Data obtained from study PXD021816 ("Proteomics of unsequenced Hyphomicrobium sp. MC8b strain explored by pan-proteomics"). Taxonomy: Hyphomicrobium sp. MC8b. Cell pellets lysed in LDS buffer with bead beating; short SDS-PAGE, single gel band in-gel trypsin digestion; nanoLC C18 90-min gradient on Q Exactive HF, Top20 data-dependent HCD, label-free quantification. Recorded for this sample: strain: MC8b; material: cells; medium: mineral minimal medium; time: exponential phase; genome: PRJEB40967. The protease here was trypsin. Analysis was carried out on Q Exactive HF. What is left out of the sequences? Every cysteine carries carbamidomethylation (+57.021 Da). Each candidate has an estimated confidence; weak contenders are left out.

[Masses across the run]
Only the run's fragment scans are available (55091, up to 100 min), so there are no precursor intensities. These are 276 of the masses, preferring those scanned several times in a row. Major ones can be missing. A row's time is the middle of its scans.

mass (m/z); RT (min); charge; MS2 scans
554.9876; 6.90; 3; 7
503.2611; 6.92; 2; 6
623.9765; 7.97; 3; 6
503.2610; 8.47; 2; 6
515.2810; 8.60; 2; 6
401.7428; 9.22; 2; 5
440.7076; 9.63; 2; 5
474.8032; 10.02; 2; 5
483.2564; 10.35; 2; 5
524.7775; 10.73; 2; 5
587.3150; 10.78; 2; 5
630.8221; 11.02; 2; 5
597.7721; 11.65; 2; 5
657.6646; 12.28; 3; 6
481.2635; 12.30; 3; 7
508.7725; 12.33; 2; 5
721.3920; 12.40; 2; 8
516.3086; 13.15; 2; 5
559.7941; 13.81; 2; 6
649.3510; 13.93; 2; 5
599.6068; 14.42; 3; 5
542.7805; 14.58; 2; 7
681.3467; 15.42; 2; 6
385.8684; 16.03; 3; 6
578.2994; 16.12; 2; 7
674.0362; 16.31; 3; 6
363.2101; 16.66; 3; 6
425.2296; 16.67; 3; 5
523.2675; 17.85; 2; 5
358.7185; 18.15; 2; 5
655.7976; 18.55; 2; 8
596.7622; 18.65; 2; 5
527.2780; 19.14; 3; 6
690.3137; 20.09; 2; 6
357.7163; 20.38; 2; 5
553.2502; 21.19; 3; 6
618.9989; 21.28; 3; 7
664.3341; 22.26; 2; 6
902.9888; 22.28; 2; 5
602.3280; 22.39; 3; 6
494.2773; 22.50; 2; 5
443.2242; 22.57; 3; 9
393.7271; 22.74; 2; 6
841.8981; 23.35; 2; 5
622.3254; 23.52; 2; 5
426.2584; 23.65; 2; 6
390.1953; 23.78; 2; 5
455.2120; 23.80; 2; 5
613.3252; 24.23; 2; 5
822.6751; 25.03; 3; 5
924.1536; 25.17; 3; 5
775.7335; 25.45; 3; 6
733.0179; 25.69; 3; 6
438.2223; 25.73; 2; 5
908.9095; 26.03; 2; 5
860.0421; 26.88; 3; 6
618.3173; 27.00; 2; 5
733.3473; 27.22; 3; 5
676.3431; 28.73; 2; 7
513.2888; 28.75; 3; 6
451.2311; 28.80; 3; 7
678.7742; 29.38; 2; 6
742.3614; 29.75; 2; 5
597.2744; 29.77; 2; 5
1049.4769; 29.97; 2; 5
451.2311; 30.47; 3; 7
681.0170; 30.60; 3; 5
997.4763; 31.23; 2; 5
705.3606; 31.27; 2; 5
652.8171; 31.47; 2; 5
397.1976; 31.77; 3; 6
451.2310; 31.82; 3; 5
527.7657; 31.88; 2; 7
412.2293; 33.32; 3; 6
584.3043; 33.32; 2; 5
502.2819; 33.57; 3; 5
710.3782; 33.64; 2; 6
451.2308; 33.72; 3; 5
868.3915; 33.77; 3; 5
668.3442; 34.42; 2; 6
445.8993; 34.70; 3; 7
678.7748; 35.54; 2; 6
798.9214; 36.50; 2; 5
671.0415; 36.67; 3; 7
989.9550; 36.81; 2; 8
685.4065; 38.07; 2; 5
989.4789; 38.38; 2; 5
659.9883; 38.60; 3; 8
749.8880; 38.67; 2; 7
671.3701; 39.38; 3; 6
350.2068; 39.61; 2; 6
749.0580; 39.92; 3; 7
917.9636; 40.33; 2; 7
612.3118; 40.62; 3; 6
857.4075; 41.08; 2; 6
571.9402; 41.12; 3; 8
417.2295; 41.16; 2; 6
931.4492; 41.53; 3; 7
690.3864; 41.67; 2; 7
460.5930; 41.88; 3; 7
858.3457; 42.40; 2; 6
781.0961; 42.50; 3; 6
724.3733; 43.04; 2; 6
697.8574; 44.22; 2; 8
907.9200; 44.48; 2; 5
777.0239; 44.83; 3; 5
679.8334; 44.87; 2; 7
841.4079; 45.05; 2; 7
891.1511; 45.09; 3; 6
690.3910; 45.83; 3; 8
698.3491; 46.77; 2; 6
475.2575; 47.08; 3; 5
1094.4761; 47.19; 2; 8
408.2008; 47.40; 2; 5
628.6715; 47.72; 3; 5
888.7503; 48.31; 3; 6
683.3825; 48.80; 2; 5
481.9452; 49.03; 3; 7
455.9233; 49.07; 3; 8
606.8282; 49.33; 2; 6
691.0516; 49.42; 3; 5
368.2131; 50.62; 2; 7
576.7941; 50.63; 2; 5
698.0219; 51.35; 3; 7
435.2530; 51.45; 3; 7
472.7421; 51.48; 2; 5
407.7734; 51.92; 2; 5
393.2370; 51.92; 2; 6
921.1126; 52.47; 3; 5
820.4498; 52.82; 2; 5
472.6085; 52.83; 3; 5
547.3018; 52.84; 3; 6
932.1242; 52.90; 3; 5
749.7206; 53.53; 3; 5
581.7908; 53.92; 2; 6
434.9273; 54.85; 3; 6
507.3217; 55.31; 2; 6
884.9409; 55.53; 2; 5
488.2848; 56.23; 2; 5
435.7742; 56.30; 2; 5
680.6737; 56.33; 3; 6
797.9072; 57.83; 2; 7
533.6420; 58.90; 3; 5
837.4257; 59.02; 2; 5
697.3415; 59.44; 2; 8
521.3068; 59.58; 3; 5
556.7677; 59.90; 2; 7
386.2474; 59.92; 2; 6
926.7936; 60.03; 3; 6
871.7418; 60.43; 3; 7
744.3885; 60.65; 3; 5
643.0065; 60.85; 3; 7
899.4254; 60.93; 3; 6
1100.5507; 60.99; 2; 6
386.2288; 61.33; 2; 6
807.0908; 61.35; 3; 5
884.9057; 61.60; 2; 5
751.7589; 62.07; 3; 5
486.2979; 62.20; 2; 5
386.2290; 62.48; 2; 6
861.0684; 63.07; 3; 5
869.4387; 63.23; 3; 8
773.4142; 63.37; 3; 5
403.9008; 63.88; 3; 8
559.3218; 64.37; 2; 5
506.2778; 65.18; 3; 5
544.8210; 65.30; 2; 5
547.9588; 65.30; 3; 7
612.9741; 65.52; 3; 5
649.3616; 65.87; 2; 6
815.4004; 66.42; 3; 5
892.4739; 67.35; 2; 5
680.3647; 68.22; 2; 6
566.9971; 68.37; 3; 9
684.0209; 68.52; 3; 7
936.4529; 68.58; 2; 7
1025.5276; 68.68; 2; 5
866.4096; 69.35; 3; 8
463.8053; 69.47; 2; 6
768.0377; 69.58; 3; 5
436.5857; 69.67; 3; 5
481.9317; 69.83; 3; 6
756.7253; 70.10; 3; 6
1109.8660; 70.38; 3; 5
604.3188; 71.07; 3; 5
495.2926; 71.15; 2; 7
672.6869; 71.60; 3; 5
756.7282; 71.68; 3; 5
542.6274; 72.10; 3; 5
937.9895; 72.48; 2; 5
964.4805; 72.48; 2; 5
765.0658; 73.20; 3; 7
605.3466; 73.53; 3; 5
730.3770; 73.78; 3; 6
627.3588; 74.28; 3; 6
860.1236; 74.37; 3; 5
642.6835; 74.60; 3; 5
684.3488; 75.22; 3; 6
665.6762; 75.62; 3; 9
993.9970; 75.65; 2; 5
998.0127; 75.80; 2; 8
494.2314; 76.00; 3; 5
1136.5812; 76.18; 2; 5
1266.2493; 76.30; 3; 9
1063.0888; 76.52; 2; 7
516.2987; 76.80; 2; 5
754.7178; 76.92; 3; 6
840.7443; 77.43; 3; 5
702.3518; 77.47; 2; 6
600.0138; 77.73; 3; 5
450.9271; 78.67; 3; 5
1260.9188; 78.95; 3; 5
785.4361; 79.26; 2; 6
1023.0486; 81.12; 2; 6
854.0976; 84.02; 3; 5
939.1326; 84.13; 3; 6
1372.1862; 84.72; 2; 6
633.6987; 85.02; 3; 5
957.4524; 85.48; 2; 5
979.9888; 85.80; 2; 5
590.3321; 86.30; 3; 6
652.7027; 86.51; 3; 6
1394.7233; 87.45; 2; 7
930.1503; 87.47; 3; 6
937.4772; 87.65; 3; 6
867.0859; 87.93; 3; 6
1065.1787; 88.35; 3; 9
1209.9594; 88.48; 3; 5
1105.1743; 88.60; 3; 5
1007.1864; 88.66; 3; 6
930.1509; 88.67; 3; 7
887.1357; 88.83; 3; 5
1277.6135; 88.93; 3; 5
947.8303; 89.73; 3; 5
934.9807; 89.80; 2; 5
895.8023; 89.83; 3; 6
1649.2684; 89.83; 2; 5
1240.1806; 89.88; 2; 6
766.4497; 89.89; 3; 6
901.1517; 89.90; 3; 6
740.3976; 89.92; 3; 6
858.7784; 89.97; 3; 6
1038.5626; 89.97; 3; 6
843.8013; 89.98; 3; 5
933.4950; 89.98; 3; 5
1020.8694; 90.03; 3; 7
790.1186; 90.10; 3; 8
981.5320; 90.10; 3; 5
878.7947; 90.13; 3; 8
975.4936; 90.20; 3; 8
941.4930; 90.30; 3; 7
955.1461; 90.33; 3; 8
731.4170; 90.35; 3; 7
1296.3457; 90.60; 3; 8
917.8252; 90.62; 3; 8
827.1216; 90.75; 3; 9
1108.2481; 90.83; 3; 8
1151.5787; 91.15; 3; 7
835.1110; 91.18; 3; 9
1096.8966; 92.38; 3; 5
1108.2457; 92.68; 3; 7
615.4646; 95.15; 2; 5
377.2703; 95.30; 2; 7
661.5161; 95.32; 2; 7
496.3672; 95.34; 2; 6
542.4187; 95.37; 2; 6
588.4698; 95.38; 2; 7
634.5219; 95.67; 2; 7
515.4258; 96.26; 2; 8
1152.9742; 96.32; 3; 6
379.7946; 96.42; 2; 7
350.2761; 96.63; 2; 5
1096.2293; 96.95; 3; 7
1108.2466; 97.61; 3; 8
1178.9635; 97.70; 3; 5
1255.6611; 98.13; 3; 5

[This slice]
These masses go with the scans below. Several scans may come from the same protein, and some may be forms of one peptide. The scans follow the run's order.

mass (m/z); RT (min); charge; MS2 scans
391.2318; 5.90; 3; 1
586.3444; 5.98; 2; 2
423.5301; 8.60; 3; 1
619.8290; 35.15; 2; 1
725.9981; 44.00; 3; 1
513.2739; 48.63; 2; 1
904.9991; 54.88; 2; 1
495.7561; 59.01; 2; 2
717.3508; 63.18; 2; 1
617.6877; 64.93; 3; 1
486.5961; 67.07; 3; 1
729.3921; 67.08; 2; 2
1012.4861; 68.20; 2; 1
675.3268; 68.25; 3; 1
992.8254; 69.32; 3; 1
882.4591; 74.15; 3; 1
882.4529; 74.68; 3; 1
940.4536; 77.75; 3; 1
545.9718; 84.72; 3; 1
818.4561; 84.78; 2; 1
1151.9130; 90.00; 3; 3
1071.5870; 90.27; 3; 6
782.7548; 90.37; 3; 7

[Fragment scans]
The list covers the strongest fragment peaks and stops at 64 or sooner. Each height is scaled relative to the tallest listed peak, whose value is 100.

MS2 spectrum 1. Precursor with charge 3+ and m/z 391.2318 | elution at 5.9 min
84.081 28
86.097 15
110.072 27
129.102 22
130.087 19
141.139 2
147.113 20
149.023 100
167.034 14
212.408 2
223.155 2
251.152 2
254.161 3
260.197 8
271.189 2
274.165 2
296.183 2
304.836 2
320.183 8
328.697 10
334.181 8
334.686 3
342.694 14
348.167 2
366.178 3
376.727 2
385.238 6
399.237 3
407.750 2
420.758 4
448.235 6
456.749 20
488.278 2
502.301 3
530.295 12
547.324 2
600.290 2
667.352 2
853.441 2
Peak annotations: imm. K-NH3 = 84.081, imm. L/I = 86.097, imm. H = 110.072, y1-H2O = 129.102, y1-NH3 = 130.087, y1 = 147.113, internal HI-CO = 223.155, internal HI = 251.152, internal RP = 254.161, y2 = 260.197, b4++ = 274.165, b2-NH3 = 296.183, b5-NH3++ = 334.181, b5++ = 342.694, internal HID = 366.178, b6++ = 399.237, b7-NH3++ = 448.235, b7++ = 456.749, b4-NH3 = 530.295, b4 = 547.324, internal PHHID = 600.290, b5-NH3 = 667.352
Match: RRPHHIDLK
Probability correct: 0.99
From: Large ribosomal subunit protein bL32 (rpmF, A0A1I7NQ14, Hyphomicrobium facile)

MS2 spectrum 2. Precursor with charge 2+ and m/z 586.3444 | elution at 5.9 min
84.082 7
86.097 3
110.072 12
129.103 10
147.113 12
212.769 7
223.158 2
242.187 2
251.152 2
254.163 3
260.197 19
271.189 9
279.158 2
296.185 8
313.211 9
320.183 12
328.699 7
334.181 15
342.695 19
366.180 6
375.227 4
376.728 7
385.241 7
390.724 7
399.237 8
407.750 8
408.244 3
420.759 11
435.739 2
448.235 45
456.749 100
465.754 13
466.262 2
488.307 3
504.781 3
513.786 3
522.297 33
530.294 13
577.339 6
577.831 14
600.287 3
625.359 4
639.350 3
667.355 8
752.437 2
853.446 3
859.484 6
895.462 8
Same neutral mass as scan 1, at another charge and at about the same time. Shared peaks include that scan's b5++, b6++, b7++, y1 and y2.
Peak annotations: imm. K-NH3 = 84.082, imm. L/I = 86.097, imm. H = 110.072, y1-H2O = 129.103, y1 = 147.113, internal HI-CO = 223.158, y2-H2O = 242.187, internal HI = 251.152, internal RP = 254.163, y2 = 260.197, b2-NH3 = 296.185, b2 = 313.211, b5-NH3++ = 334.181, b5++ = 342.695, internal HID = 366.180, y3 = 375.227, b6-NH3++ = 390.724, b6++ = 399.237, b7-NH3++ = 448.235, b7++ = 456.749, y4 = 488.307, b8-NH3++ = 504.781, b4-NH3 = 530.294, prec-H2O++ = 577.339, prec-NH3++ = 577.831, internal PHHID = 600.287, y5 = 625.359, b5-NH3 = 667.355, y7 = 859.484, b7-NH3 = 895.462
Match: RRPHHIDLK
Probability correct: 0.99
From: Large ribosomal subunit protein bL32 (rpmF, A0A1I7NQ14, Hyphomicrobium facile)

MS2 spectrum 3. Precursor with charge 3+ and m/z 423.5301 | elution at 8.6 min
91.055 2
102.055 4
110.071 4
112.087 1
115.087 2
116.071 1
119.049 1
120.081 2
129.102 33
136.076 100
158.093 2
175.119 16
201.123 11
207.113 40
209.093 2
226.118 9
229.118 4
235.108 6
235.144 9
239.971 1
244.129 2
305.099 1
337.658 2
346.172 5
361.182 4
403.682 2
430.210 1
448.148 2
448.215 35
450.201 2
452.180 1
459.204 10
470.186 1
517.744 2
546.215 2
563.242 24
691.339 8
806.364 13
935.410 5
Peak annotations: imm. E = 102.055, imm. R-NH3 = 112.087, imm. Y = 136.076, y1-NH3 = 158.093, y1 = 175.119, internal VE-CO = 201.123, a2 = 207.113, internal VE = 229.118, b2 = 235.108, internal DK = 244.129, y6-NH3++ = 337.658, y6++ = 346.172, y3 = 361.182, y7++ = 403.682, y4 = 448.215, y8-H2O++ = 459.204, y9++ = 517.744, y5-NH3 = 546.215, y5 = 563.242, y6 = 691.339, y7 = 806.364, y8 = 935.410
Match: AYVEDKDSGER
Probability correct: 0.99
From: Large ribosomal subunit protein bL32 (rpmF, A0A1I7NQ14, Hyphomicrobium facile)

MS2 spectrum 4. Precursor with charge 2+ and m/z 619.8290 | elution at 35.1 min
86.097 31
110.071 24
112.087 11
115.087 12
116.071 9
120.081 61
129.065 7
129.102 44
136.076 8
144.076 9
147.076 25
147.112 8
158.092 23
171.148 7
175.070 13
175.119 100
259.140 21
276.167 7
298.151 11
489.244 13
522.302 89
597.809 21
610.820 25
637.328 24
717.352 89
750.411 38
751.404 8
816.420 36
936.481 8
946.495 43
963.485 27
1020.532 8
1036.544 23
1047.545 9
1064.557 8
Peak annotations: imm. L/I = 86.097, imm. R-NH3 = 112.087, imm. F = 120.081, a2 = 147.076, y1-NH3 = 158.092, b2 = 175.070, y1 = 175.119, y2-NH3 = 259.140, y2 = 276.167, b5 = 489.244, y4 = 522.302, prec-H2O++ = 610.820, y5 = 637.328, b7 = 717.352, y6 = 750.411, b8 = 816.420, y8-NH3 = 946.495, b9 = 963.485, y9-NH3 = 1047.545
Match: SSTGRLDVFTR
Probability correct: 0.99
From: dCTP deaminase (SAMN04488557_0044, A0A1I7MTN8, Hyphomicrobium facile)

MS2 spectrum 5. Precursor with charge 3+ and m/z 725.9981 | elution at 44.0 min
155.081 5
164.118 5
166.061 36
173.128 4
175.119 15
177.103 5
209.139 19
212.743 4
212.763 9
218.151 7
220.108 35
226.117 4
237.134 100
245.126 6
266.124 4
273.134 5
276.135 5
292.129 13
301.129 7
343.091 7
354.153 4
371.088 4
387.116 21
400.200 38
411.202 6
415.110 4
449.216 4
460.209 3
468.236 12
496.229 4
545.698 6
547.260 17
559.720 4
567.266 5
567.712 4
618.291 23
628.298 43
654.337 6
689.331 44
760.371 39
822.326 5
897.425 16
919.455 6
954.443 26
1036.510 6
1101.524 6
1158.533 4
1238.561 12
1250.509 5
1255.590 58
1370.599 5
Peak annotations: internal PG = 155.081, y1 = 175.119, a2 = 209.139, b2 = 237.134, y2-NH3 = 245.126, internal GHA = 266.124, internal HY-CO = 273.134, internal AGF = 276.135, internal YAG = 292.129, internal HY = 301.129, b3 = 400.200, y10++ = 449.216, internal PGFGH = 496.229, y6 = 547.260, internal PGFGHA = 567.266, y7 = 618.291, y14++ = 628.298, y8 = 689.331, y9 = 760.371, y10 = 897.425, y11 = 954.443, y12 = 1101.524, y13 = 1158.533, y14-NH3 = 1238.561, y14 = 1255.590, y15 = 1370.599
Match: VHYAGFMDPGFGHAAAGGNGSR
Probability correct: 0.99
From: dCTP deaminase (SAMN04488557_0044, A0A1I7MTN8, Hyphomicrobium facile)

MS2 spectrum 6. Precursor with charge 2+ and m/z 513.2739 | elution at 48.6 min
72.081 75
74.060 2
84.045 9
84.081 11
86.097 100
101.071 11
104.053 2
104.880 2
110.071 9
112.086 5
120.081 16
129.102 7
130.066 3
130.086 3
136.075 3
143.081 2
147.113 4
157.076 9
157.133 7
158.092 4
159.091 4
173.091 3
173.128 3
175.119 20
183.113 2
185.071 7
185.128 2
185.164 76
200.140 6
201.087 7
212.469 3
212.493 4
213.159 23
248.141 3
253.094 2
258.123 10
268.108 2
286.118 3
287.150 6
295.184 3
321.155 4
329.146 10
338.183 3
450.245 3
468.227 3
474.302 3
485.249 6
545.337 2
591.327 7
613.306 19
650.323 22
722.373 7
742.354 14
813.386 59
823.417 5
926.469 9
Peak annotations: none made
Match: unidentified

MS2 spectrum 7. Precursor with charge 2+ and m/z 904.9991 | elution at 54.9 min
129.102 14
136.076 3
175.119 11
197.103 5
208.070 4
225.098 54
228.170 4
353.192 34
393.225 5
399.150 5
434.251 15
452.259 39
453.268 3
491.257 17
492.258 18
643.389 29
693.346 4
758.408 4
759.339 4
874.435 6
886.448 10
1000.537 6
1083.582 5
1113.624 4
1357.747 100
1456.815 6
Peak annotations: y1 = 175.119, a2 = 197.103, b2 = 225.098, internal KV = 228.170, b3 = 353.192, b4-H2O = 434.251, b4 = 452.259, b8-NH3++ = 453.268, y9-NH3++ = 492.258, y6 = 643.389, y7 = 758.408, y9 = 1000.537, y10 = 1113.624, y12 = 1357.747, y13 = 1456.815
Match: SHKVPFILEDGQIIGR
Probability correct: 0.90
From: dCTP deaminase (SAMN04488557_0044, A0A1I7MTN8, Hyphomicrobium facile)

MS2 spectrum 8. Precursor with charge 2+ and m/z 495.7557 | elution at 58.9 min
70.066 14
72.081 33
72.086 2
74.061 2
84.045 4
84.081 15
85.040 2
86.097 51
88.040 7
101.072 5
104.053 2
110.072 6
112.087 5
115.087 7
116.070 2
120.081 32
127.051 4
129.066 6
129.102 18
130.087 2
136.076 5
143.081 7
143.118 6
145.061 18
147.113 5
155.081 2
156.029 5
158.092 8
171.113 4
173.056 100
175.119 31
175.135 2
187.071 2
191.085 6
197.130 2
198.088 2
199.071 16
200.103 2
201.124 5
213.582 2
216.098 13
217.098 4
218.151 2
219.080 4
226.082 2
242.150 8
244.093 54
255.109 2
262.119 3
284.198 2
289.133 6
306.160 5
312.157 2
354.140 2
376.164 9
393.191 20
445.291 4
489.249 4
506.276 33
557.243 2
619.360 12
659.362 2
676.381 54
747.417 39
Peak annotations: imm. L/I = 86.097, a1 = 88.040, internal GA-CO = 101.072, imm. M = 104.053, imm. R-NH3 = 112.087, internal AA-CO = 115.087, internal GA = 129.066, internal AA = 143.081, internal GL-CO = 143.118, a2 = 145.061, y1-NH3 = 158.092, internal GL = 171.113, b2 = 173.056, y1 = 175.119, internal AM[+15.9949]-CO = 191.085, internal GAA = 200.103, a3 = 216.098, internal AM[+15.9949] = 219.080, b3-H2O = 226.082, internal AGL = 242.150, b3 = 244.093, internal GLL = 284.198, b5-H2O = 354.140, y3-NH3 = 376.164, y3 = 393.191, y4-NH3 = 489.249, y4 = 506.276, y5 = 619.360, y6 = 676.381, y7 = 747.417
Match: DGAAGLLAM[+15.9949]R
Probability correct: 0.99
From: Protein-glutamate methylesterase/protein-glutamine glutaminase (cheB, A0A1I7NR80, Hyphomicrobium facile)

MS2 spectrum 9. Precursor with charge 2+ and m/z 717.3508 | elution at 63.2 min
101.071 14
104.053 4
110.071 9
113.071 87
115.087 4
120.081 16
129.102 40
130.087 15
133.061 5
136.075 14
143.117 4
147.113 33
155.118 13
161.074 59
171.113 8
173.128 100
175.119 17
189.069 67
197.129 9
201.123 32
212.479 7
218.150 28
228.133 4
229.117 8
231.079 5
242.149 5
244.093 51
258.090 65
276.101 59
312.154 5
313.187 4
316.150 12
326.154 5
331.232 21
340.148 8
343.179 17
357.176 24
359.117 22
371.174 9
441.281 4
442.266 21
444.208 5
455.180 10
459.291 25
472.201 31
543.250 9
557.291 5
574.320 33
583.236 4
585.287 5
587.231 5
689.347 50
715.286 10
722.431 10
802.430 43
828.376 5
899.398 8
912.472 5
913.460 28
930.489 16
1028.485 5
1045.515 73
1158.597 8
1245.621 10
Peak annotations: imm. Q = 101.071, imm. M = 104.053, y1-H2O = 129.102, y1-NH3 = 130.087, y1 = 147.113, a2 = 161.074, b2 = 189.069, y2-NH3 = 201.123, y2 = 218.150, internal LD = 229.117, internal QL = 242.149, internal DQ = 244.093, b3-H2O = 258.090, b3 = 276.101, internal QLA = 313.187, internal SLD = 316.150, y3 = 331.232, internal LDQ = 357.176, internal DDQ = 359.117, b4-H2O = 371.174, y4-H2O = 441.281, y4-NH3 = 442.266, internal SLDQ = 444.208, y4 = 459.291, internal DQLD = 472.201, y5-NH3 = 557.291, y5 = 574.320, y6 = 689.347, y7 = 802.430, y8-H2O = 912.472, y8-NH3 = 913.460, y8 = 930.489, y9-NH3 = 1028.485, y9 = 1045.515, y10 = 1158.597, y11 = 1245.621
Match: GMSLDQLDDQLAK
Probability correct: 0.99
From: Large ribosomal subunit protein uL29 (rpmC, N0BCE1, Hyphomicrobium denitrificans)

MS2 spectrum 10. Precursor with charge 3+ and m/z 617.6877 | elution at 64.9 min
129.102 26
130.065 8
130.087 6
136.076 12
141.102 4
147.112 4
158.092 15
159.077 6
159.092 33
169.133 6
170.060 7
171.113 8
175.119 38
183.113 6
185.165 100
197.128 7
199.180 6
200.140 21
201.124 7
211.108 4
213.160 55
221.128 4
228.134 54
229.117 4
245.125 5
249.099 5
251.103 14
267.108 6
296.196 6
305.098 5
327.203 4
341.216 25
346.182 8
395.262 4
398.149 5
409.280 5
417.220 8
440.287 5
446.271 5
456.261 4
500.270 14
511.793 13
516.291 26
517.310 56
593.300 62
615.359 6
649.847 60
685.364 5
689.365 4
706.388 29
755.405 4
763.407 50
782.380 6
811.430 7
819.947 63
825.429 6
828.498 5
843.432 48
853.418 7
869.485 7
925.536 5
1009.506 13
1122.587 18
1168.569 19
Peak annotations: y1-NH3 = 158.092, internal AS = 159.077, internal IG = 171.113, y1 = 175.119, a2 = 185.165, internal IN-CO = 200.140, b2 = 213.160, internal IN = 228.134, y2-NH3 = 245.125, internal VIN = 327.203, internal INL = 341.216, b4 = 440.287, y4 = 446.271, y10++ = 500.270, y5 = 517.310, y12++ = 593.300, y13++ = 649.847, y7 = 689.365, y14++ = 706.388, y15++ = 763.407, y16-NH3++ = 811.430, y16++ = 819.947, y9-H2O = 825.429, y9 = 843.432, y17++ = 869.485, y12-NH3 = 1168.569
Match: LVINLIGERPGGDALASR
Probability correct: 0.99
From: Ethanolamine ammonia-lyase light chain /Ethanolamine ammonia-lyase heavy chain (SAMN04488557_0217, A0A1I7MU00, Hyphomicrobium facile)

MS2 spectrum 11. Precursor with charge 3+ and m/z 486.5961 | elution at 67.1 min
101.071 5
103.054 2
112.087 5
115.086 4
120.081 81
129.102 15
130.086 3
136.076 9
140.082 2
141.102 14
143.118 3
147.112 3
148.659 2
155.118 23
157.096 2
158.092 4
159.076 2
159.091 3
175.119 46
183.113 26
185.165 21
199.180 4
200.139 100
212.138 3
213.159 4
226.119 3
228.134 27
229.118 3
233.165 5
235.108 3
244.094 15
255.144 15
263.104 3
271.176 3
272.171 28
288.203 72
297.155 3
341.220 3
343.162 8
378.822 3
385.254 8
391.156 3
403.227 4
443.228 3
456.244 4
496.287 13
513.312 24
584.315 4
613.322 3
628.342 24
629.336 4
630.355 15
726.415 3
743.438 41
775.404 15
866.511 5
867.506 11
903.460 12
Peak annotations: imm. Q = 101.071, imm. R-NH3 = 112.087, imm. F = 120.081, y1-NH3 = 158.092, y1 = 175.119, a2 = 185.165, b2 = 213.159, internal VGA = 228.134, internal ADG = 244.094, y2-NH3 = 255.144, y2 = 272.171, internal ADGV = 343.162, y3 = 385.254, y8-H2O++ = 443.228, b5 = 456.244, y4-NH3 = 496.287, y4 = 513.312, y5 = 628.342, y6 = 775.404, y8 = 903.460
Match: VIADGVGAFDQIPR
Probability correct: 0.99
From: dCTP deaminase (SAMN04488557_0044, A0A1I7MTN8, Hyphomicrobium facile)

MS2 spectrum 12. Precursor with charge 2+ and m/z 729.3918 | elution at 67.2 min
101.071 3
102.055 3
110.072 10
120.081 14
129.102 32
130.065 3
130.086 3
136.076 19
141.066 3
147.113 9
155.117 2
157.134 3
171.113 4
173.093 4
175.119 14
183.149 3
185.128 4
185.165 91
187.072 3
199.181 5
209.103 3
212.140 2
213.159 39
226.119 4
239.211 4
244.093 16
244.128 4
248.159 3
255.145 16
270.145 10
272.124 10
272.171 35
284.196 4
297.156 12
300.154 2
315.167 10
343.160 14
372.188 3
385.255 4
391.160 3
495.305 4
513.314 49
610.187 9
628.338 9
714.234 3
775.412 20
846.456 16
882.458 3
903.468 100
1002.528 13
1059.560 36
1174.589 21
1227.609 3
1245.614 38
The same neutral mass as scan 11, at another charge and at about the same time. Shared peaks include scan 11's b2, y1, y2, y3, y4, y5, y6 and y8.
Peak annotations: imm. Q = 101.071, imm. F = 120.081, internal IA-CO = 157.134, y1 = 175.119, internal IA = 185.128, a2 = 185.165, internal AD = 187.072, b2 = 213.159, internal DQ = 244.093, y2-NH3 = 255.145, internal DGV = 272.124, y2 = 272.171, b3 = 284.196, internal IAD = 300.154, internal ADGV = 343.160, y3 = 385.255, internal FDQ = 391.160, y4-H2O = 495.305, y4 = 513.314, y5 = 628.338, y6 = 775.412, y7 = 846.456, y8 = 903.468, y9 = 1002.528, y10 = 1059.560, y11 = 1174.589, y12-H2O = 1227.609, y12 = 1245.614
Match: VIADGVGAFDQIPR
Probability correct: 0.99
From: dCTP deaminase (SAMN04488557_0044, A0A1I7MTN8, Hyphomicrobium facile)

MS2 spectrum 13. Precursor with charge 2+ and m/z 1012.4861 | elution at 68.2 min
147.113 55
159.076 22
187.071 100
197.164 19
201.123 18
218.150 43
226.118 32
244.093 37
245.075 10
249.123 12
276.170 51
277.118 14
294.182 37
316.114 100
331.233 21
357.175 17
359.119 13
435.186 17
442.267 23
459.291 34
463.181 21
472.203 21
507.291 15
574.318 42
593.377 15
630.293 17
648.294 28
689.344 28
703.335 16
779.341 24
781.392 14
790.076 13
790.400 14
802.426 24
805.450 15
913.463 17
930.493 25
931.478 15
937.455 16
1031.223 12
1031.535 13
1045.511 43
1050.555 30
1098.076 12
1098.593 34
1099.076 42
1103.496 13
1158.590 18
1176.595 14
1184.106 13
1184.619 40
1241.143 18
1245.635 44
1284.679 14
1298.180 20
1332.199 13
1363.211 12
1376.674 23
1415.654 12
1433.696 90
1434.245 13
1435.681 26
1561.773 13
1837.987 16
Peak annotations: none made
Match: no reliable match

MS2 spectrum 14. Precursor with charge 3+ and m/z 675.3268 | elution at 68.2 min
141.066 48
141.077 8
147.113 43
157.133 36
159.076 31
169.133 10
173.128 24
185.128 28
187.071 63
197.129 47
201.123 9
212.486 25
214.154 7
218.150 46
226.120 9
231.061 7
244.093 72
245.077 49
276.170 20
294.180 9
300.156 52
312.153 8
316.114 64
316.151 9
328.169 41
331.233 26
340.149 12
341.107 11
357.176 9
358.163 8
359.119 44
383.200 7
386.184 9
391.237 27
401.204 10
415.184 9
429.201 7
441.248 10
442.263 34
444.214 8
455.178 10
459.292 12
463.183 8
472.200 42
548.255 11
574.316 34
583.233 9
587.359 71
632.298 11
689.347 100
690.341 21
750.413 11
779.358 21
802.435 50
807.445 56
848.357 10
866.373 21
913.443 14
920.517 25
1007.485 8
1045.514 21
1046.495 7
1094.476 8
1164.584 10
Peak annotations: none made
Match: not identified

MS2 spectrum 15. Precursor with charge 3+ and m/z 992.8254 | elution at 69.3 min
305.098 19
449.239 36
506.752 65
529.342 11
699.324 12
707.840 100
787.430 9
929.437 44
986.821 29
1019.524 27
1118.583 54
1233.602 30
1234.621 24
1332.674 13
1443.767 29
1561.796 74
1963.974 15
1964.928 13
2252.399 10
Peak annotations: b8++ = 449.239, b9++ = 506.752, y4 = 529.342, b13-NH3++ = 699.324, b13++ = 707.840, y6 = 787.430, b17++ = 929.437, prec-NH3+++ = 986.821, y8 = 1019.524, y9 = 1118.583, y10 = 1233.602, y11 = 1332.674, y13 = 1561.796, y17 = 1963.974
Match: RAPMLGRDDLSSDTQVDVMTEEQLLR as its M+1 isotope
Probability correct: 0.90
From: DNA-directed RNA polymerase subunit omega (rpoZ, A0A1I7N1Q8, Hyphomicrobium facile)

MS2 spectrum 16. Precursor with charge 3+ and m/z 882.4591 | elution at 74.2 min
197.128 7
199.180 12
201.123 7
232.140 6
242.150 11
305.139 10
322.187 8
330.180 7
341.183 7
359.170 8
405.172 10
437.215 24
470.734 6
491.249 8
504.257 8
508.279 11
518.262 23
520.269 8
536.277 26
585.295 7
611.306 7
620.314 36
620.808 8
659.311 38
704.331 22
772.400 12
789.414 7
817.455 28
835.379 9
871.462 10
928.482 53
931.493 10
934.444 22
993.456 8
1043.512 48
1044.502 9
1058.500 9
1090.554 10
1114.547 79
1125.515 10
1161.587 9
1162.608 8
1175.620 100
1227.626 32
Peak annotations: y2 = 322.187, internal PFN = 359.170, b4 = 437.215, internal PPTHA = 504.257, b10++ = 520.269, b5 = 536.277, b12-H2O++ = 611.306, b12++ = 620.314, y7 = 817.455, y8 = 931.493, y10 = 1175.620
Match: EAVHVPPTHAAEMVPFNPLVGEFR as its M+1 isotope
Probability correct: 0.90
From: dCTP deaminase (SAMN04488557_0044, A0A1I7MTN8, Hyphomicrobium facile)

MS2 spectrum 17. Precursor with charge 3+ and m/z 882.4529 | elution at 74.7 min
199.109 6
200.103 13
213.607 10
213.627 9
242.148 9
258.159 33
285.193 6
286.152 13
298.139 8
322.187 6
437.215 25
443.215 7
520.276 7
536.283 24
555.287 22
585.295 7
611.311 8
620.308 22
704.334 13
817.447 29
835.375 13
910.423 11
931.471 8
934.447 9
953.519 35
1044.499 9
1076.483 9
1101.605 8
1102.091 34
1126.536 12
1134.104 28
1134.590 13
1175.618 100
Peak annotations: y2 = 322.187, b4 = 437.215, b10++ = 520.276, b5 = 536.283, b12-H2O++ = 611.311, b12++ = 620.308, y7 = 817.447, y10 = 1175.618
Match: EAVHVPPTHAAEMVPFNPLVGEFR as its M+1 isotope
Probability correct: 0.90
From: dCTP deaminase (SAMN04488557_0044, A0A1I7MTN8, Hyphomicrobium facile)

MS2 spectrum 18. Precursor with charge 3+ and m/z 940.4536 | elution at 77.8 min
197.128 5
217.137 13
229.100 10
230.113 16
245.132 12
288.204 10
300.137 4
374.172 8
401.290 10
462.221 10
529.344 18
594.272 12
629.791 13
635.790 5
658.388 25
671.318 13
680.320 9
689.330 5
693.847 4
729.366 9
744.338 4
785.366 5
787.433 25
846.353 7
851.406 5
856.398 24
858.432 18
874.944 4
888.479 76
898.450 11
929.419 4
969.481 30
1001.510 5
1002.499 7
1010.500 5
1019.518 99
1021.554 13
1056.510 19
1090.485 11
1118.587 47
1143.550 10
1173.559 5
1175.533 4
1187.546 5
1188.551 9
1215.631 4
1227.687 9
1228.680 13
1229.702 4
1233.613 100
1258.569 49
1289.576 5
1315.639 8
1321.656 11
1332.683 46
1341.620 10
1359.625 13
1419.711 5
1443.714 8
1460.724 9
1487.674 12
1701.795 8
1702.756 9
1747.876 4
Peak annotations: internal ML-CO = 217.137, internal PM = 229.100, internal TQ = 230.113, internal ML = 245.132, y2 = 288.204, b3 = 300.137, y3 = 401.290, y4 = 529.344, b12++ = 629.791, y5 = 658.388, b13-H2O++ = 671.318, b13++ = 680.320, b14++ = 744.338, b15-NH3++ = 785.366, y6 = 787.433, b16++ = 851.406, b8 = 856.398, y7 = 888.479, b9 = 969.481, y8-H2O = 1001.510, y8-NH3 = 1002.499, y8 = 1019.518, b10 = 1056.510, y9 = 1118.587, b11 = 1143.550, y10 = 1233.613, b12 = 1258.569, y11-NH3 = 1315.639, y11 = 1332.683, b13-H2O = 1341.620, b13 = 1359.625, y12-NH3 = 1443.714, y12 = 1460.724, b14 = 1487.674, b16 = 1701.795
Match: APMLGRDDLSSDTQVDVMTEEQLLR
Probability correct: 0.99
From: DNA-directed RNA polymerase subunit omega (rpoZ, A0A1I7N1Q8, Hyphomicrobium facile)

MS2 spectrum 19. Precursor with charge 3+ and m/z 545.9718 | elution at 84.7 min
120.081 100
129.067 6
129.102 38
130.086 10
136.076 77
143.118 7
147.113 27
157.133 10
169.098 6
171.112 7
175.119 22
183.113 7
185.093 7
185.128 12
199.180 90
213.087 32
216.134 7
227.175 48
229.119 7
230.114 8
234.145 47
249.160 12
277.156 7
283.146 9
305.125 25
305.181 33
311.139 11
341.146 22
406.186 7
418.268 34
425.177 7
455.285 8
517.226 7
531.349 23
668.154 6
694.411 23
Peak annotations: imm. F = 120.081, y1-H2O = 129.102, y1-NH3 = 130.086, imm. Y = 136.076, y1 = 147.113, internal LA-CO = 157.133, internal DP-CO = 185.093, internal LA = 185.128, a2 = 199.180, internal DP = 213.087, y2-H2O = 216.134, b2 = 227.175, internal LD = 229.119, y2 = 234.145, internal YI-CO = 249.160, internal YI = 277.156, internal FY-CO = 283.146, y3 = 305.181, internal FY = 311.139, internal PDQ = 341.146, y4 = 418.268, b4 = 455.285, y5 = 531.349, y6 = 694.411
Match: LILDPDQFYILASK
Probability correct: 0.99
From: dCTP deaminase (SAMN04488557_0044, A0A1I7MTN8, Hyphomicrobium facile)

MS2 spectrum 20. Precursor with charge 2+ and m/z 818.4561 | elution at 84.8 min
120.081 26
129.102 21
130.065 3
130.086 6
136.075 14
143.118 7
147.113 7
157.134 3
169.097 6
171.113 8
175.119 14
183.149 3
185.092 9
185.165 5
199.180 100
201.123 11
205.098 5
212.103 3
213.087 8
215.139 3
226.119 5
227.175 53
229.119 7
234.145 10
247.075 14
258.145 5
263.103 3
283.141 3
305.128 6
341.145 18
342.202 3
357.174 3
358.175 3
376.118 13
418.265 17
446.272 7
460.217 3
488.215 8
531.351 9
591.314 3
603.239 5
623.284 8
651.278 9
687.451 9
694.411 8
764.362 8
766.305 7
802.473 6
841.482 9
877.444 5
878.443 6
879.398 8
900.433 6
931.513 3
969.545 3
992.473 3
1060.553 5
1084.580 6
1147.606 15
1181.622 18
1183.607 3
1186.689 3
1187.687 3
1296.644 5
Same neutral mass as scan 19, in a different charge state and at about the same time. Recurring here: that scan's b2, y1, y2, y4, y5 and y6.
Peak annotations: imm. F = 120.081, y1-H2O = 129.102, y1-NH3 = 130.086, imm. Y = 136.075, y1 = 147.113, internal DP-CO = 185.092, a2 = 199.180, internal LD-CO = 201.123, internal DP = 213.087, b2 = 227.175, internal LD = 229.119, y2 = 234.145, internal PDQ = 341.145, internal ILD = 342.202, y4 = 418.265, internal PDQF = 488.215, y5 = 531.351, y10++ = 591.314, internal PDQFY = 651.278, y6 = 694.411, internal PDQFYI = 764.362, y7 = 841.482, y8 = 969.545, y10 = 1181.622, y11 = 1296.644
Match: LILDPDQFYILASK
Probability correct: 0.99
From: dCTP deaminase (SAMN04488557_0044, A0A1I7MTN8, Hyphomicrobium facile)

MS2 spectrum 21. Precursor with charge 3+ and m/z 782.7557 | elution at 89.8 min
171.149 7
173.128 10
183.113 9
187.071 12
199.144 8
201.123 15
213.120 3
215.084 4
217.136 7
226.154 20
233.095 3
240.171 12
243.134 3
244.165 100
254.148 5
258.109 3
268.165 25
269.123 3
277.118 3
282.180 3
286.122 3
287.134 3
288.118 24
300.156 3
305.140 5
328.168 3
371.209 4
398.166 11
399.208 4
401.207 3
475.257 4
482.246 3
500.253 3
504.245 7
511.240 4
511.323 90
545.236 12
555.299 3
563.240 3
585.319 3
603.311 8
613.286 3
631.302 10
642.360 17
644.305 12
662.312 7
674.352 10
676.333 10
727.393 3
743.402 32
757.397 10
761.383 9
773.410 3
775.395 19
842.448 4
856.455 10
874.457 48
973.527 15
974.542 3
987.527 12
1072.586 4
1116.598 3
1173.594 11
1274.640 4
Peak annotations: internal VV-CO = 171.149, internal VT-CO = 173.128, internal VT-H2O = 183.113, internal GE = 187.071, internal VV = 199.144, internal VT = 201.123, internal MT-H2O = 215.084, y2-H2O = 226.154, internal MT = 233.095, internal EI = 243.134, y2 = 244.165, internal GAE = 258.109, internal PGL = 268.165, internal EF = 277.118, internal MPG = 286.122, internal TGE = 288.118, y5 = 511.323, y6 = 642.360, y7 = 743.402, b8 = 773.410, y8-H2O = 856.455, y8 = 874.457, y9 = 987.527, y10 = 1116.598, y11 = 1173.594, y12 = 1274.640
Match: LAAGAEFIVVVTGEIMTMPGLPK as its M+2 isotope
Probability correct: 0.90

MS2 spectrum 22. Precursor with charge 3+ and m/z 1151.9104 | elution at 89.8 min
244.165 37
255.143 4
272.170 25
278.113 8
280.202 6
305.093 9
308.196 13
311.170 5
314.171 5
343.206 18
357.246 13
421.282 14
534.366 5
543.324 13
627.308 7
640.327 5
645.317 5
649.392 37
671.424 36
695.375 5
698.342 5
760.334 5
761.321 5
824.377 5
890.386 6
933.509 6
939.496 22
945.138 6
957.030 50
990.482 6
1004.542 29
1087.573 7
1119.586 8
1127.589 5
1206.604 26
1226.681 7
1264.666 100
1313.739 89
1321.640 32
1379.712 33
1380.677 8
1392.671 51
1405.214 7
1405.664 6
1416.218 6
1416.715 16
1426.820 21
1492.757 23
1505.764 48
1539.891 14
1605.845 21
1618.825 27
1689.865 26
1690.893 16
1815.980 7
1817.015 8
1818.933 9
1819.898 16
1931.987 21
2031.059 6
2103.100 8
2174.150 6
Peak annotations: none made
Match: not identified

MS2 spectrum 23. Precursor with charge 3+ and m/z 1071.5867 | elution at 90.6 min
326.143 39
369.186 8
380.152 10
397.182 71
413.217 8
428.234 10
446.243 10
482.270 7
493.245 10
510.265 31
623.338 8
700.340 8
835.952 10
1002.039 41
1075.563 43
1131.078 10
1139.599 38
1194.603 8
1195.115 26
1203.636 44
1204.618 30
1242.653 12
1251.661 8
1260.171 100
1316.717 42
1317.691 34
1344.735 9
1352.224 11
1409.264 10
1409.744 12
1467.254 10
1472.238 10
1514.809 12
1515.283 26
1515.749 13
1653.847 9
Peak annotations: none made
Match: no reliable match

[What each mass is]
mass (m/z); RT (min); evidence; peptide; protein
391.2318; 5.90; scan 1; RRPHHIDLK; rpmF
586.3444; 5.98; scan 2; RRPHHIDLK; rpmF
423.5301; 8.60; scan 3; AYVEDKDSGER; rpmF
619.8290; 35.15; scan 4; SSTGRLDVFTR; dCTP deaminase (A0A1I7MTN8)
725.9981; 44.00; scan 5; VHYAGFMDPGFGHAAAGGNGSR; dCTP deaminase (A0A1I7MTN8)
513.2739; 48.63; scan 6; no label; -
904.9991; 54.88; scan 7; SHKVPFILEDGQIIGR; dCTP deaminase (A0A1I7MTN8)
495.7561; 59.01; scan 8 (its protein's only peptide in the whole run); DGAAGLLAM[+15.9949]R; cheB (rests on one peptide)
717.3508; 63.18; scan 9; GMSLDQLDDQLAK; rpmC
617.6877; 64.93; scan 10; LVINLIGERPGGDALASR; Ethanolamine ammonia-lyase light chain /Ethanolamine ammonia-lyase heavy chain (A0A1I7MU00)
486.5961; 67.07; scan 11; VIADGVGAFDQIPR; dCTP deaminase (A0A1I7MTN8)
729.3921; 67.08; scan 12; VIADGVGAFDQIPR; dCTP deaminase (A0A1I7MTN8)
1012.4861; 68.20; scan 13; no label; -
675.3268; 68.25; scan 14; no label; -
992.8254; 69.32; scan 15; RAPMLGRDDLSSDTQVDVMTEEQLLR as its M+1 isotope; rpoZ
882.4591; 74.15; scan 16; EAVHVPPTHAAEMVPFNPLVGEFR as its M+1 isotope; dCTP deaminase (A0A1I7MTN8)
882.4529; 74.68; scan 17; EAVHVPPTHAAEMVPFNPLVGEFR as its M+1 isotope; dCTP deaminase (A0A1I7MTN8)
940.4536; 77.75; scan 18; APMLGRDDLSSDTQVDVMTEEQLLR; rpoZ
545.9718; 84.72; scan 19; LILDPDQFYILASK; dCTP deaminase (A0A1I7MTN8)
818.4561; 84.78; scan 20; LILDPDQFYILASK; dCTP deaminase (A0A1I7MTN8)
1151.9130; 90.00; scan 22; no label; -
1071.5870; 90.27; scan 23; no label; -
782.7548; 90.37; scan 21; LAAGAEFIVVVTGEIMTMPGLPK as its M+2 isotope; -

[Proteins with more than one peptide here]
- Scans 1, 2 and 3: 2 peptides of Large ribosomal subunit protein bL32 (rpmF, A0A1I7NQ14, Hyphomicrobium facile). These scans cover residues 26-45 of its 61 residues.
- Scans 4, 5, 7, 11, 12, 16, 17, 19 and 20: 6 peptides of dCTP deaminase (SAMN04488557_0044, A0A1I7MTN8, Hyphomicrobium facile). These scans cover residues 135-159, 272-331 and 338-353 of its 387 residues.
- Scans 15 and 18: 2 peptides of DNA-directed RNA polymerase subunit omega (rpoZ, A0A1I7N1Q8, Hyphomicrobium facile). These scans cover residues 93-118 of its 154 residues.